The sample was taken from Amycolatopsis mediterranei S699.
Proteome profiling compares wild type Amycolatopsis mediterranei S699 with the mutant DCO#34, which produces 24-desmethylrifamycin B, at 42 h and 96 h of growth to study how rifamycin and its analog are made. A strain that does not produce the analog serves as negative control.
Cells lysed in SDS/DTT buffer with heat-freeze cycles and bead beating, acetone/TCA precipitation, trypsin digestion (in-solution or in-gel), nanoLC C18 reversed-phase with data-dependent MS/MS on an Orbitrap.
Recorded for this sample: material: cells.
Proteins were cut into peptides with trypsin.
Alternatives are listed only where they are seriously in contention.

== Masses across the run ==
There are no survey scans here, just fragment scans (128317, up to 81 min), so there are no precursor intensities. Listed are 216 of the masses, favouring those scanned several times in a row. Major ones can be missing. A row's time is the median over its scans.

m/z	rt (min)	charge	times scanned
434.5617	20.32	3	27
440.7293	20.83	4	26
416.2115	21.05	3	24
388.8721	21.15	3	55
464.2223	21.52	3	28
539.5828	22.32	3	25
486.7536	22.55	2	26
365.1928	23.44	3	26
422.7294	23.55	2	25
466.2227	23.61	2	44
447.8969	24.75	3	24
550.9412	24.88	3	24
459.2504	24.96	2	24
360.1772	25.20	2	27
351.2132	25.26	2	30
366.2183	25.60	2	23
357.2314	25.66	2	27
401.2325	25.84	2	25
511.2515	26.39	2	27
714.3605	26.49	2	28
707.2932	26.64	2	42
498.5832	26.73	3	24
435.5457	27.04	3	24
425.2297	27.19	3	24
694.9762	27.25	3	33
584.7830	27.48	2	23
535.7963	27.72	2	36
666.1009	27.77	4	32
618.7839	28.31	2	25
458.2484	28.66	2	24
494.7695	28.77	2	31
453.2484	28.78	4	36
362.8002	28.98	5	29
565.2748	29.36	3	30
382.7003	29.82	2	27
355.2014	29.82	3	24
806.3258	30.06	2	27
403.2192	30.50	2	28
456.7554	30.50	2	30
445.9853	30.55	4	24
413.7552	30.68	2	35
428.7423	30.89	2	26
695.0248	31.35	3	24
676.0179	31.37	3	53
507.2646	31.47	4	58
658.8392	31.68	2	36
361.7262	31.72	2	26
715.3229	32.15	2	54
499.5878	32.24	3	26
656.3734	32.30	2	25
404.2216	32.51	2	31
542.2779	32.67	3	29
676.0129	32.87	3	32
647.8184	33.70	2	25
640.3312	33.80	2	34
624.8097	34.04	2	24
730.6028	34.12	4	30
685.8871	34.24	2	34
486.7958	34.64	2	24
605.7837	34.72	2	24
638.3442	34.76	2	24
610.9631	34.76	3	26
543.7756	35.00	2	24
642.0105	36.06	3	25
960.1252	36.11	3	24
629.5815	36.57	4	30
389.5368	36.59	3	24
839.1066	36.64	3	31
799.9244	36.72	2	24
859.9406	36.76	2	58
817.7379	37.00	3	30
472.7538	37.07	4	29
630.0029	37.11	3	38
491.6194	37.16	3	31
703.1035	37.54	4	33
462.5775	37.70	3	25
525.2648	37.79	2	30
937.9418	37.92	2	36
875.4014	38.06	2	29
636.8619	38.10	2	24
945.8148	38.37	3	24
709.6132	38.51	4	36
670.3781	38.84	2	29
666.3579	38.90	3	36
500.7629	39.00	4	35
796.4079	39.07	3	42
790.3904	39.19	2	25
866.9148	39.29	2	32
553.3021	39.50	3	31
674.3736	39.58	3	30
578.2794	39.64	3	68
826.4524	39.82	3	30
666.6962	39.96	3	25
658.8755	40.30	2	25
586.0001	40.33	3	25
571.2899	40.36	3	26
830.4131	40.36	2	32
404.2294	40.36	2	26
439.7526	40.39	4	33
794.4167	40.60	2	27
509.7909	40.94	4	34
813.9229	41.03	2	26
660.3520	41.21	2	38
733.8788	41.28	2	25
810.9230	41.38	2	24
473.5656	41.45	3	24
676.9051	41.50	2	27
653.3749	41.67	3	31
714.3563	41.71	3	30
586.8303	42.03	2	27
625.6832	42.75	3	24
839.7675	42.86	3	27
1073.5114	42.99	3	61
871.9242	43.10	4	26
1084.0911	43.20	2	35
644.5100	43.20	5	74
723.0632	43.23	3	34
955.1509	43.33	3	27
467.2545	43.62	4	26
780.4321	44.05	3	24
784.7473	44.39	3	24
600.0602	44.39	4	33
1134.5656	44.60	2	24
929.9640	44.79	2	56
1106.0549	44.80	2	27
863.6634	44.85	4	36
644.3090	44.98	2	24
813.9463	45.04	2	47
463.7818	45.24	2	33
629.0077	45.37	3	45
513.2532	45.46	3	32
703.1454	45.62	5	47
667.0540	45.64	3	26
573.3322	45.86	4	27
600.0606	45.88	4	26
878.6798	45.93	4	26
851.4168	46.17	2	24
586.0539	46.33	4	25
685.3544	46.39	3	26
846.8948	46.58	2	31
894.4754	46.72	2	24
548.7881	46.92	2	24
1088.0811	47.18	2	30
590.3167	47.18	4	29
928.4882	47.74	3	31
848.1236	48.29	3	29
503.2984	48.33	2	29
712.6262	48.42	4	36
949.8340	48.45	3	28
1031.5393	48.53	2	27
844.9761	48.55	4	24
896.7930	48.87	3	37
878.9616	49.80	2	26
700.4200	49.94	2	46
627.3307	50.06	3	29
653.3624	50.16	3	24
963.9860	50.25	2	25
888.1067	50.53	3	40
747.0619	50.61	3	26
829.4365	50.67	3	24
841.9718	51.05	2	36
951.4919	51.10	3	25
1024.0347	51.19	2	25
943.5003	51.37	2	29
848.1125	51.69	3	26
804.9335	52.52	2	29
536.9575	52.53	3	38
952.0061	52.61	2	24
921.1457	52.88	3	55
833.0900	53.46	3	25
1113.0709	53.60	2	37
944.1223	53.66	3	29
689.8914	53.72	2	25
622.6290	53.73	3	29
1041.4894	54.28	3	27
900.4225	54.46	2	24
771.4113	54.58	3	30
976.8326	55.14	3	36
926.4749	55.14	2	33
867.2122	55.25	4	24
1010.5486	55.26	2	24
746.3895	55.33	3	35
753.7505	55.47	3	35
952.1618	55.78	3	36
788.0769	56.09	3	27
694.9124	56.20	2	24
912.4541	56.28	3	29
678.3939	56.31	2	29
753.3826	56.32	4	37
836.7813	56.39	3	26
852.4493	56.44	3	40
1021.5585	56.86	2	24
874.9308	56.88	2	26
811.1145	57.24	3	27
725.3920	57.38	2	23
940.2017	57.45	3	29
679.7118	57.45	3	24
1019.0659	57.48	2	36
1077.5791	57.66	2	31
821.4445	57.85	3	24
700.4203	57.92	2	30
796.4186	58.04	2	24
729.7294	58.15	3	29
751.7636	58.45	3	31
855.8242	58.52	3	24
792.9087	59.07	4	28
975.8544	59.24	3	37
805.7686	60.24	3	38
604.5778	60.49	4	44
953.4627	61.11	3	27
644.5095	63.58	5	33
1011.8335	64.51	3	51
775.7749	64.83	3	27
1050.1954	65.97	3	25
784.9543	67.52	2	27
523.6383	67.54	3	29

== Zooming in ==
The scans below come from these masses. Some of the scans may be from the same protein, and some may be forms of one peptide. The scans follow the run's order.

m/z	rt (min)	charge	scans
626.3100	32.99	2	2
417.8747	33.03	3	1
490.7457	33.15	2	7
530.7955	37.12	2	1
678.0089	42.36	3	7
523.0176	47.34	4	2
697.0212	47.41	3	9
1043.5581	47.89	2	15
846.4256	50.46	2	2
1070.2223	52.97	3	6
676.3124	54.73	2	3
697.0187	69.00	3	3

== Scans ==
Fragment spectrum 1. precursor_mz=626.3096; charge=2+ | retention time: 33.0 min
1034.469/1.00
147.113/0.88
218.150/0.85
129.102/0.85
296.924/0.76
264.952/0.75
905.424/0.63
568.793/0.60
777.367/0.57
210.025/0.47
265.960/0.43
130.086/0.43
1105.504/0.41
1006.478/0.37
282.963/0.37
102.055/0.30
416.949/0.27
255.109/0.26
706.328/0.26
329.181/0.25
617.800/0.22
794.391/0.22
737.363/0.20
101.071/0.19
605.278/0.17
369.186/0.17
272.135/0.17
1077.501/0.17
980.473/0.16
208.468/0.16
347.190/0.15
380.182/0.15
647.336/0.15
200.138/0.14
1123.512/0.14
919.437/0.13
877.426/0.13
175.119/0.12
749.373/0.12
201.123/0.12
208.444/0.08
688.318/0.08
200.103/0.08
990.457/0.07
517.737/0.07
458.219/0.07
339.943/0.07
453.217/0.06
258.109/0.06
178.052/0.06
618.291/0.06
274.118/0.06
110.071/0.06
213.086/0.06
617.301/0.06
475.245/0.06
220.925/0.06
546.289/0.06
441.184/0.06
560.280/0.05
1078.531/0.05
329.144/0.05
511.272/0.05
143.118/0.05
ID: DRWFTAQEAK, probability 0.99
Marked peaks:
mz,ion
1034.469,b8
147.113,y1
218.150,y2
129.102,y1-H2O
905.424,b7
568.793,y9++
777.367,b6
130.086,y1-NH3
1105.504,b9
1006.478,a8
102.055,E immonium
255.109,b2-NH3
706.328,b5
329.181,y3-H2O
617.800,precursor-NH3++
794.391,y7
101.071,Q immonium
605.278,b4
272.135,b2
980.473,y8
347.190,y3
380.182,b6-H2O++
647.336,y6
200.138,y2-H2O
877.426,a7
749.373,a6
201.123,y2-NH3
688.318,b5-H2O
200.103,internal-AQ
517.737,b8++
458.219,b3
453.217,b7++
258.109,internal-QE
617.301,precursor-H2O++
475.245,y4
546.289,y5
441.184,b3-NH3
560.280,y9-NH3++
329.144,internal-AQE

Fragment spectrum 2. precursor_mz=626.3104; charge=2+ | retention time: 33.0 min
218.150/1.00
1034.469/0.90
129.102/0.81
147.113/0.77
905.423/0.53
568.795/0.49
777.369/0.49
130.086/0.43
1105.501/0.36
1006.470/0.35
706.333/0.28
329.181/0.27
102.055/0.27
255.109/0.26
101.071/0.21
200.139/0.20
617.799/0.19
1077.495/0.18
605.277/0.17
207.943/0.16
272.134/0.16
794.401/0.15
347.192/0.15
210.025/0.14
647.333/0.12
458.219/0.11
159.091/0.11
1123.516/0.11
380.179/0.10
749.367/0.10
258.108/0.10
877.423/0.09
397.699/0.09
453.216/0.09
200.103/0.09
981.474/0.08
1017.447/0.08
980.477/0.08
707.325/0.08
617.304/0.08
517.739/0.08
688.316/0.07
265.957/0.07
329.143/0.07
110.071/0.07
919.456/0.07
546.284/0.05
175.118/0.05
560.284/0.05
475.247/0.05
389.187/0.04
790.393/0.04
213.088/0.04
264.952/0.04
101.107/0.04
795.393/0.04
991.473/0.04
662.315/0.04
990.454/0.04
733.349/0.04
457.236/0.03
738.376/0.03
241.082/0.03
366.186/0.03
The same precursor as scan 1 and at about the same time. The peaks in common include that scan's y2, y3, y4, y5, y6, y7, y8 and y9++.
ID: DRWFTAQEAK, probability 0.99
Marked peaks:
mz,ion
218.150,y2
1034.469,b8
129.102,y1-H2O
147.113,y1
905.423,b7
568.795,y9++
777.369,b6
130.086,y1-NH3
1105.501,b9
1006.470,a8
706.333,b5
329.181,y3-H2O
102.055,E immonium
255.109,b2-NH3
101.071,Q immonium
200.139,y2-H2O
617.799,precursor-NH3++
605.277,b4
272.134,b2
794.401,y7
347.192,y3
647.333,y6
458.219,b3
159.091,W immonium
380.179,b6-H2O++
749.367,a6
258.108,internal-QE
397.699,y7++
453.216,b7++
200.103,internal-AQ
981.474,y8 13C
1017.447,b8-NH3
980.477,y8
617.304,precursor-H2O++
517.739,b8++
688.316,b5-H2O
329.143,internal-AQE
546.284,y5
560.284,y9-NH3++
475.247,y4
389.187,b6++
101.107,K immonium
457.236,y4-H2O

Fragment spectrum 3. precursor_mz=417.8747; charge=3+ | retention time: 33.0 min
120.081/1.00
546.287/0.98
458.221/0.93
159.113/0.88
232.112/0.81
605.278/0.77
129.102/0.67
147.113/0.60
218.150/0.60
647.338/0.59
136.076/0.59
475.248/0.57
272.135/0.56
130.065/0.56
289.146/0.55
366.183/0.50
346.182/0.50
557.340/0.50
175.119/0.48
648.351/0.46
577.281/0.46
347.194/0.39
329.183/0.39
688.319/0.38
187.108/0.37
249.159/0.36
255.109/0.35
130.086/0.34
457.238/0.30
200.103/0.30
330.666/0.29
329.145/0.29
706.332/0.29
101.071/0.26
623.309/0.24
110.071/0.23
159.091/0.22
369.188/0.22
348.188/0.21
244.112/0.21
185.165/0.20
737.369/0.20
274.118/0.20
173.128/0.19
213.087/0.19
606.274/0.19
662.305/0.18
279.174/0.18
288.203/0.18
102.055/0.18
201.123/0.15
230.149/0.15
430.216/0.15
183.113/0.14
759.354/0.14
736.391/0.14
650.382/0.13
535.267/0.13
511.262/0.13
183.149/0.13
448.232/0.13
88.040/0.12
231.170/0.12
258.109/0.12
Same neutral mass as scan 1, in a different charge state and at about the same time. Recurring here: scan 1's b4, b5, y1, y2, y3, y4, y5 and y6.
ID: DRWFTAQEAK, probability 0.99
Marked peaks:
mz,ion
120.081,F immonium
546.287,y5
458.221,b3
605.278,b4
129.102,y1-H2O
147.113,y1
218.150,y2
647.338,y6
475.248,y4
272.135,b2
347.194,y3
329.183,y3-H2O
688.319,b5-H2O
255.109,b2-NH3
130.086,y1-NH3
457.238,y4-H2O
200.103,internal-AQ
329.145,internal-AQE
706.332,b5
101.071,Q immonium
159.091,W immonium
102.055,E immonium
201.123,y2-NH3
430.216,a3
759.354,b6-H2O
88.040,a1
258.109,internal-QE

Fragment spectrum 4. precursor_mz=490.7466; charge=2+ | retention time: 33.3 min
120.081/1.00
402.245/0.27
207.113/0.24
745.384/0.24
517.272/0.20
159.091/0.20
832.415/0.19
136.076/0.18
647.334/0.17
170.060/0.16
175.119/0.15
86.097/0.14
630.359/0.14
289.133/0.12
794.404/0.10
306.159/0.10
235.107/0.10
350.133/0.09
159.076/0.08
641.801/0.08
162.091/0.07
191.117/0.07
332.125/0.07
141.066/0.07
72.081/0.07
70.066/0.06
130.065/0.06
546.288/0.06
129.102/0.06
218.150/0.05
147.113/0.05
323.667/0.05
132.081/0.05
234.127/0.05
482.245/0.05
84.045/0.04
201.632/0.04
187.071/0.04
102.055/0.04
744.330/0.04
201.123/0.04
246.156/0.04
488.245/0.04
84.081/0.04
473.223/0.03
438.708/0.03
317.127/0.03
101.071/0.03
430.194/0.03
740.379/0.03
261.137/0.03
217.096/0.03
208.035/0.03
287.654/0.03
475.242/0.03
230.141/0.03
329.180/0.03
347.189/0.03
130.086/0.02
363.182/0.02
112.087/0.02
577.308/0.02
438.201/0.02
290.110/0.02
Relative to scan 3, this peptide measures about 271.12 Da lighter. Shared peaks include that scan's y1, y2, y3, y5 and y6.
ID: WFTAQEAK, probability 0.99
Marked peaks:
mz,ion
120.081,F immonium
159.091,W immonium
647.334,y6
794.404,y7
306.159,a2
546.288,y5
129.102,y1-H2O
218.150,y2
147.113,y1
84.045,E-H2O immonium
102.055,E immonium
201.123,y2-NH3
84.081,K-NH3 immonium
101.071,Q immonium
430.194,internal-TAQE
329.180,y3-H2O
347.189,y3
130.086,y1-NH3

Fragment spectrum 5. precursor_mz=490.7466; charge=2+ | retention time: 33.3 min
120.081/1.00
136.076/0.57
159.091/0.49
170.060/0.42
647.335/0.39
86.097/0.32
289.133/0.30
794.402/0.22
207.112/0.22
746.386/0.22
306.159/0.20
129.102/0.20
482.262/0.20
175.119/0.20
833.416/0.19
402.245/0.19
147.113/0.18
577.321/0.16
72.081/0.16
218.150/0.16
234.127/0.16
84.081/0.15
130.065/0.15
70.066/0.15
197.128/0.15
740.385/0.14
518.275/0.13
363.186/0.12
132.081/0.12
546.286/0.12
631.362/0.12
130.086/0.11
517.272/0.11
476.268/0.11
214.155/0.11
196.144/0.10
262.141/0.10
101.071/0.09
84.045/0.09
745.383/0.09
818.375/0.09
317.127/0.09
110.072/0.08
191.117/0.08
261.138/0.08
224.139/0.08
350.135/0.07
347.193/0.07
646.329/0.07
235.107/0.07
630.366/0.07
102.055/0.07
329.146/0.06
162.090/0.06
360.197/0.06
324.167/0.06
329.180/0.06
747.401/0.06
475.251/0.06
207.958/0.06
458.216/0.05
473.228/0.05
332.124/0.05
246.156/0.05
Same precursor as scan 4 and at about the same time. Recurring here: scan 4's y1, y2, y3, y5, y6 and y7.
ID: WFTAQEAK, probability 0.99
Marked peaks:
mz,ion
120.081,F immonium
159.091,W immonium
647.335,y6
794.402,y7
306.159,a2
129.102,y1-H2O
147.113,y1
218.150,y2
84.081,K-NH3 immonium
546.286,y5
130.086,y1-NH3
101.071,Q immonium
84.045,E-H2O immonium
347.193,y3
102.055,E immonium
329.146,internal-AQE
324.167,y6++
329.180,y3-H2O
475.251,y4

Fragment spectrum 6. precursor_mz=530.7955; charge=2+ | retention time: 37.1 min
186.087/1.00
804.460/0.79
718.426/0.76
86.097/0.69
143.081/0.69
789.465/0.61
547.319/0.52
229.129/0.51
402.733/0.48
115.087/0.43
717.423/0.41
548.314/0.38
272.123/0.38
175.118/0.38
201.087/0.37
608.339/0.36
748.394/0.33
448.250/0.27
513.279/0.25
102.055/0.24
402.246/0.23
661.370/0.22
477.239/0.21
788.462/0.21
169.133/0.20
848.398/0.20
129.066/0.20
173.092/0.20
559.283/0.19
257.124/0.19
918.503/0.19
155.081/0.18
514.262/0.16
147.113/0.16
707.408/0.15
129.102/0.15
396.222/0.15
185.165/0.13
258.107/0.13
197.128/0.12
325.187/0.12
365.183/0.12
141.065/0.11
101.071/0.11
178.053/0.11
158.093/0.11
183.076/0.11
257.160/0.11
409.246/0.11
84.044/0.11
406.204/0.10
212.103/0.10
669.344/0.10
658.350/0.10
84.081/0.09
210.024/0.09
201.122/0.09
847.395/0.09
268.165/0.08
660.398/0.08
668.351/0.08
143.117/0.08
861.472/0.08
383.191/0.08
ID: AGGAPVAQYVK, probability 0.95
Marked peaks:
mz,ion
186.087,b3
804.460,y7
229.129,a4
402.733,y7++
608.339,y5
129.066,b2
559.283,internal-PVAQY
257.124,b4
147.113,y1
707.408,y6
129.102,y1-H2O
396.222,internal-PVAQ
325.187,internal-GAPV
101.071,a2
158.093,a3
409.246,y3
84.044,Q-NH3 immonium
84.081,K-NH3 immonium
268.165,internal-APV
Likely co-fragmented peptide: AAEAGIVSSVR, 2+, precursor 530.29. Ions: b2 143.081, y1 175.118, b3 272.123, y4 448.250, y5 547.319, y6 660.398, y7 717.423, y8 788.462

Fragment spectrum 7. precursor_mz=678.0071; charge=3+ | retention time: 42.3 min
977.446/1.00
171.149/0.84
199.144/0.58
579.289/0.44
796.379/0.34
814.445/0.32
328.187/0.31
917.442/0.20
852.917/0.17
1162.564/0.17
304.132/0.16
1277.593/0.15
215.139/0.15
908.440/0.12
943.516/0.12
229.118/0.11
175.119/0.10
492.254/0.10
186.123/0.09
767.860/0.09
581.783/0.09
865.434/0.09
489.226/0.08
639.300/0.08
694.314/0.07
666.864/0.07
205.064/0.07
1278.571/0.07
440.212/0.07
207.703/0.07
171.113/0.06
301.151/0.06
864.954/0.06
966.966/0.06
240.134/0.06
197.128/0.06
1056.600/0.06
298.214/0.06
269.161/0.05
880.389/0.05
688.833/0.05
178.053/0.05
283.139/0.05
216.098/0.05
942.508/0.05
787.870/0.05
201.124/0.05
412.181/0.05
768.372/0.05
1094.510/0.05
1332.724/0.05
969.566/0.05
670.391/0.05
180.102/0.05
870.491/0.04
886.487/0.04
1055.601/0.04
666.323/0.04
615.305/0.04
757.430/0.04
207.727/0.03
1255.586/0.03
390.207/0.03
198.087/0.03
ID: VVELGGTVDGKPWDSPYGR, probability 0.99
Marked peaks:
mz,ion
977.446,y8
171.149,a2
199.144,b2
579.289,y5
796.379,y15++
328.187,b3
917.442,y17++
852.917,y16++
1162.564,y10
1277.593,y11
908.440,y17-H2O++
229.118,internal-VE
175.119,y1
492.254,y4
186.123,internal-GK
767.860,y14++
581.783,y10++
489.226,y8++
639.300,y11++
694.314,y6
171.113,internal-LG
301.151,internal-DGK
966.966,y18++
880.389,y7
688.833,y12++
216.098,internal-GGT
787.870,y15-NH3++
201.124,internal-TV
198.087,internal-GGT-H2O
Likely co-fragmented peptide: M(+15.99)GVTPPTPHEVLSPGELVR, 3+, precursor 678.02. Ions: b2 205.064, b3 304.132, y6 670.391, y9 969.566, y12 1332.724

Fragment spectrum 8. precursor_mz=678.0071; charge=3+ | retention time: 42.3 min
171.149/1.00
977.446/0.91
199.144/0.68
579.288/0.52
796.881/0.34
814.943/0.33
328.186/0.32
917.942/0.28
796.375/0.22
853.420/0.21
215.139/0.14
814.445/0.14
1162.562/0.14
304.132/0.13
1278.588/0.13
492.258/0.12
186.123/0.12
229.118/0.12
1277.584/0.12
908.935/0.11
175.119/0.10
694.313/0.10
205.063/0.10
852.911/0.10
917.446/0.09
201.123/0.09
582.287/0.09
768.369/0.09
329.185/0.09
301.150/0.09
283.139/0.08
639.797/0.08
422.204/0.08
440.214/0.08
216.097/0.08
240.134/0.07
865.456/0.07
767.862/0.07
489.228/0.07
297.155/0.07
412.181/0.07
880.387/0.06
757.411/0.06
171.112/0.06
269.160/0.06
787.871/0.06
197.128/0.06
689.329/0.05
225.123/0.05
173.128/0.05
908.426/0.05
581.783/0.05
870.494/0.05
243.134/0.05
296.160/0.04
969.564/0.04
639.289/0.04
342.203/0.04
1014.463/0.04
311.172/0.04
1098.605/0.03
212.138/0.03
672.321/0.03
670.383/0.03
Same precursor as scan 7 and at about the same time. Recurring here: scan 7's y10, y10++, y11, y11++, y14++, y15++, y16++ and y17++.
ID: VVELGGTVDGKPWDSPYGR, probability 0.99
Marked peaks:
mz,ion
171.149,a2
977.446,y8
199.144,b2
579.288,y5
796.881,y15++ 13C
328.186,b3
796.375,y15++
215.139,internal-EL-CO
1162.562,y10
1278.588,y11 13C
492.258,y4
186.123,internal-GK
229.118,internal-VE
1277.584,y11
908.935,y17-NH3++
175.119,y1
694.313,y6
852.911,y16++
917.446,y17++
201.123,internal-TV
768.369,y14++ 13C
301.150,internal-DGK
216.097,internal-GGT
767.862,y14++
489.228,y8++
880.387,y7
171.112,internal-LG
787.871,y15-NH3++
225.123,internal-EL-H2O
173.128,internal-TV-CO
908.426,y17-H2O++
581.783,y10++
243.134,internal-EL
639.289,y11++
342.203,internal-VEL

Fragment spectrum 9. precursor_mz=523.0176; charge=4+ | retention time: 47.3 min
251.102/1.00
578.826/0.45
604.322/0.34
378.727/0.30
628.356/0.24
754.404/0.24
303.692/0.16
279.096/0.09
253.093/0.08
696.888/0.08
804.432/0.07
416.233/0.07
ID: DYGFVDHVLTADIARPGSR, probability 0.90
Marked peaks:
mz,ion
251.102,a2
578.826,y11++
604.322,y17+++
378.727,y7++
628.356,y12++
754.404,y14++
279.096,b2
253.093,internal-DH
696.888,y13++

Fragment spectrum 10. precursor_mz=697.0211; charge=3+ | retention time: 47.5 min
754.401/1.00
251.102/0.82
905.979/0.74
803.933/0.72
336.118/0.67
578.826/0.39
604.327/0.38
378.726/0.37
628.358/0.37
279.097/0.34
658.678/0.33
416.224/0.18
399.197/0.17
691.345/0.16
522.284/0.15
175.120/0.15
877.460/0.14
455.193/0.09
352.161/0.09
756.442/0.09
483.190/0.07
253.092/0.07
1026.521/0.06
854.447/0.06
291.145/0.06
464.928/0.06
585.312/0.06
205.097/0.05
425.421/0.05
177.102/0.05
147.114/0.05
The same neutral mass as scan 9, at another charge and at about the same time. The peaks in common include that scan's b2, y7++, y11++, y12++ and y14++.
ID: DYGFVDHVLTADIARPGSR, probability 0.99
Marked peaks:
mz,ion
754.401,y14++
251.102,a2
905.979,y17++
803.933,y15++
336.118,b3
578.826,y11++
378.726,y7++
628.358,y12++
279.097,b2
658.678,y18+++
416.224,y4
399.197,y4-NH3
691.345,precursor-NH3+++
522.284,y10++
175.120,y1
877.460,y16++
455.193,a4
352.161,internal-VDH
756.442,y7
483.190,b4
253.092,internal-DH
1026.521,y10-NH3
854.447,y8-NH3
585.312,y16+++
205.097,internal-GF
177.102,internal-GF-CO

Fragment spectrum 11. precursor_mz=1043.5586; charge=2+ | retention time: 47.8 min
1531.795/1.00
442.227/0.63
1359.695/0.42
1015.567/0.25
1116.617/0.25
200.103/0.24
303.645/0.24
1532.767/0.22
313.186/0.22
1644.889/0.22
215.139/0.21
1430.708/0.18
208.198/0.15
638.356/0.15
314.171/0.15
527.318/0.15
ID: ELAQITADQTGQTVEQIIK, probability 0.90
Marked peaks:
mz,ion
1531.795,y14
442.227,b4
1359.695,y12
1015.567,y9
1116.617,y10
200.103,internal-AQ
313.186,internal-LAQ
1644.889,y15
215.139,a2
638.356,b6-H2O
314.171,b3

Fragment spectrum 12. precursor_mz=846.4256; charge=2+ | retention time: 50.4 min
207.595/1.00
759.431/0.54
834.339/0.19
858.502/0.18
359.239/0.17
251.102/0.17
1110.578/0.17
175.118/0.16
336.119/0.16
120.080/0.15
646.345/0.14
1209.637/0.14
Relative to scan 10, this peptide measures about 397.20 Da lighter. The peaks in common include that scan's b3 and y1. Moved by the same mass: scan 10's y7 to 359.239 (y3 here).
ID: DYGFVDHVLTADIAR, probability 0.99
Marked peaks:
mz,ion
759.431,y7
834.339,b7
858.502,y8
359.239,y3
251.102,a2
1110.578,y10
175.118,y1
336.119,b3
120.080,F immonium
646.345,y6
1209.637,y11

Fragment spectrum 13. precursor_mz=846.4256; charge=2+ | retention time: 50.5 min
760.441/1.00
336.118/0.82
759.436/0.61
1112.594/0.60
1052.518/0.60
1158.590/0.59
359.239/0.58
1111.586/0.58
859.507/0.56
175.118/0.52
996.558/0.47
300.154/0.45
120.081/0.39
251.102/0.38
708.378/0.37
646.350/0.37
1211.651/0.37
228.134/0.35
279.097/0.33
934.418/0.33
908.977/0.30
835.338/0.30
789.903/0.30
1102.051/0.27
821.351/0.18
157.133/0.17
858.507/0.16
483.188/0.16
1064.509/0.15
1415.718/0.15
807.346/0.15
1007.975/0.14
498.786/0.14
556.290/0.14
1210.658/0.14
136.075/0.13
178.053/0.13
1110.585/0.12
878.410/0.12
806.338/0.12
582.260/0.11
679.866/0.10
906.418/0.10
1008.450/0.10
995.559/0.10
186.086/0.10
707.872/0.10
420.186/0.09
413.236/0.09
The same precursor as scan 12 and at about the same time. The peaks in common include that scan's b3, y1, y3, y6, y7, y8 and y10.
ID: DYGFVDHVLTADIAR, probability 0.99
Marked peaks:
mz,ion
336.118,b3
759.436,y7
359.239,y3
175.118,y1
300.154,internal-ADI
120.081,F immonium
251.102,a2
646.350,y6
279.097,b2
858.507,y8
483.188,b4
136.075,Y immonium
1110.585,y10
582.260,b5
995.559,y9

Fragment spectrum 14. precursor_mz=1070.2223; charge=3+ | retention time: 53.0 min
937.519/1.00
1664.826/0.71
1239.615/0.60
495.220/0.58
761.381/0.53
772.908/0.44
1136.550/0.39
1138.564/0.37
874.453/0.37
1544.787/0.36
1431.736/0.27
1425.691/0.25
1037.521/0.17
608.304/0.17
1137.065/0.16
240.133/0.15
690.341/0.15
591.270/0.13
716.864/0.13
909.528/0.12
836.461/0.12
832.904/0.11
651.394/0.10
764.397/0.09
ID: GRPVAGIGQTPPGQDIPAAWTTYLAVSDVDR, probability 0.90
Marked peaks:
mz,ion
937.519,b10
1664.826,y15
1239.615,y11
495.220,internal-PPGQD
761.381,y7
772.908,b16++
1136.550,y21++
1138.564,y10
874.453,y8
1544.787,b16
1431.736,b15
1425.691,y12
1037.521,y9
608.304,internal-PPGQDI
240.133,internal-PAA
690.341,y6
591.270,y5
836.461,b9
832.904,y15++
651.394,b7
764.397,b16-NH3++

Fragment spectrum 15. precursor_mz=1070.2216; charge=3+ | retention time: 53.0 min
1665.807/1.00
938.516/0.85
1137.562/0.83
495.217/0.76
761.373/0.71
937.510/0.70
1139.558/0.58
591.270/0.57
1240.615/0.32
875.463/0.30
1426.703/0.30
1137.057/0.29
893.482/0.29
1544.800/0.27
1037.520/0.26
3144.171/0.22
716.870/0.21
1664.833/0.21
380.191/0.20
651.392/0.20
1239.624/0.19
Same precursor as scan 14 and at about the same time. Recurring here: that scan's b7, b10, b16, y5, y7, y9, y11 and y15.
ID: GRPVAGIGQTPPGQDIPAAWTTYLAVSDVDR, probability 0.60
Marked peaks:
mz,ion
495.217,internal-PPGQD
761.373,y7
937.510,b10
591.270,y5
1544.800,b16
1037.520,y9
1664.833,y15
380.191,internal-PPGQ
651.392,b7
1239.624,y11

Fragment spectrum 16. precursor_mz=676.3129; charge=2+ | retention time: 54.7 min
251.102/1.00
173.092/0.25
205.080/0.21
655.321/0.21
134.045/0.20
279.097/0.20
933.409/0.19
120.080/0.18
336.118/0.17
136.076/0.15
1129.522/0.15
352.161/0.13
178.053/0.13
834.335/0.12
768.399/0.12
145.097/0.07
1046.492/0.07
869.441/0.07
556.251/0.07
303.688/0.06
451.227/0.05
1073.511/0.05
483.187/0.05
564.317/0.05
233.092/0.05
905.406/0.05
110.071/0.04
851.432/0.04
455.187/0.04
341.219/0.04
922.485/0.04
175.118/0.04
Relative to scan 13, the neutral mass is about 340.23 Da lighter. The peaks in common include that scan's b2, b3 and b4.
ID: DYGFVDHVLTAD, probability 0.99
Marked peaks:
mz,ion
251.102,a2
173.092,internal-TA
205.080,y2
134.045,y1
279.097,b2
933.409,b8
120.080,F immonium
336.118,b3
136.076,Y immonium
1129.522,b10-H2O
352.161,internal-VDH
834.335,b7
145.097,internal-TA-CO
1046.492,b9
869.441,y8
451.227,internal-VDHV
483.187,b4
110.071,H immonium
851.432,y8-H2O

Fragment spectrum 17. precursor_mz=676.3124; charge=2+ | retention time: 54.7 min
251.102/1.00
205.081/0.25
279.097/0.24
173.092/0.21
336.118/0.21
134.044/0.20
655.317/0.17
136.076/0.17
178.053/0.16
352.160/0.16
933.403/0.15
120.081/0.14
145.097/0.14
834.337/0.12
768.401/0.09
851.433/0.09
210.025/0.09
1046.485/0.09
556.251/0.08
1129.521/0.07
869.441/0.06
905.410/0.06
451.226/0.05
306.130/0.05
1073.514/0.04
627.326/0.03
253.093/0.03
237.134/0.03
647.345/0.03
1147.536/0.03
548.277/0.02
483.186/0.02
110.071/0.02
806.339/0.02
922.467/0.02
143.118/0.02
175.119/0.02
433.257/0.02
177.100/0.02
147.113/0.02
The same precursor as scan 16 and at about the same time. The peaks in common include that scan's b3, b4, b7, b8, b9, y1, y2 and y8.
ID: DYGFVDHVLTAD, probability 0.99
Marked peaks:
mz,ion
251.102,a2
205.081,y2
279.097,b2
173.092,internal-TA
336.118,b3
134.044,y1
136.076,Y immonium
352.160,internal-VDH
933.403,b8
120.081,F immonium
145.097,internal-TA-CO
834.337,b7
851.433,y8-H2O
1046.485,b9
1129.521,b10-H2O
869.441,y8
905.410,a8
451.226,internal-VDHV
306.130,y3
1073.514,y10
253.093,internal-DH
237.134,internal-HV
1147.536,b10
483.186,b4
110.071,H immonium
806.339,a7

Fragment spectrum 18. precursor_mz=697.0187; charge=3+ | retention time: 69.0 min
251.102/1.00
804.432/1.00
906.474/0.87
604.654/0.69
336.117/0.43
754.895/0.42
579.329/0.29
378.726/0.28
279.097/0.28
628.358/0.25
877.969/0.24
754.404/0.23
The same neutral mass as scan 9, in a different charge state, but 22 min later. The peaks in common include scan 9's b2, y7++, y12++ and y14++.
ID: DYGFVDHVLTADIARPGSR, probability 0.90
Marked peaks:
mz,ion
251.102,a2
336.117,b3
378.726,y7++
279.097,b2
628.358,y12++
754.404,y14++

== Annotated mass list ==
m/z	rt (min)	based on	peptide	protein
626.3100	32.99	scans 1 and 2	DRWFTAQEAK	clpP
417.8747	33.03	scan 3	DRWFTAQEAK	clpP
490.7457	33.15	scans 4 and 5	WFTAQEAK	clpP
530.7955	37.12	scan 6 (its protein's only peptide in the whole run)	AGGAPVAQYVK	Uncharacterized protein (A0A9R0NRH3) (rests on one peptide)
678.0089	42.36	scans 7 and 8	VVELGGTVDGKPWDSPYGR	Glyoxalase/bleomycin resistance protein/dioxygenase (A0A9R0U6B1)
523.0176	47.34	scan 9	DYGFVDHVLTADIARPGSR	clpP
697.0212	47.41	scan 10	DYGFVDHVLTADIARPGSR	clpP
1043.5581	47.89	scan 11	ELAQITADQTGQTVEQIIK	clpP
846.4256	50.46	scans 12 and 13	DYGFVDHVLTADIAR	clpP
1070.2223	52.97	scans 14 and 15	GRPVAGIGQTPPGQDIPAAWTTYLAVSDVDR	Glyoxalase/bleomycin resistance protein/dioxygenase (A0A9R0U6B1)
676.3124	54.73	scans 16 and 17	DYGFVDHVLTAD	clpP
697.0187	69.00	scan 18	DYGFVDHVLTADIARPGSR	clpP

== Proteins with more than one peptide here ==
- Scans 1, 2, 3, 4, 5, 9, 10, 11, 12, 13, 16, 17 and 18: 6 peptides of ATP-dependent Clp protease proteolytic subunit (clpP, A0A9R0UC01). These scans cover residues 150-168 and 173-201 of its 201 residues.
- Scans 7, 8 and 14: 2 peptides of Glyoxalase/bleomycin resistance protein/dioxygenase (RAM_04710, A0A9R0U6B1). These scans cover residues 55-85 and 220-238 of its 267 residues. Scan 15 may belong here too.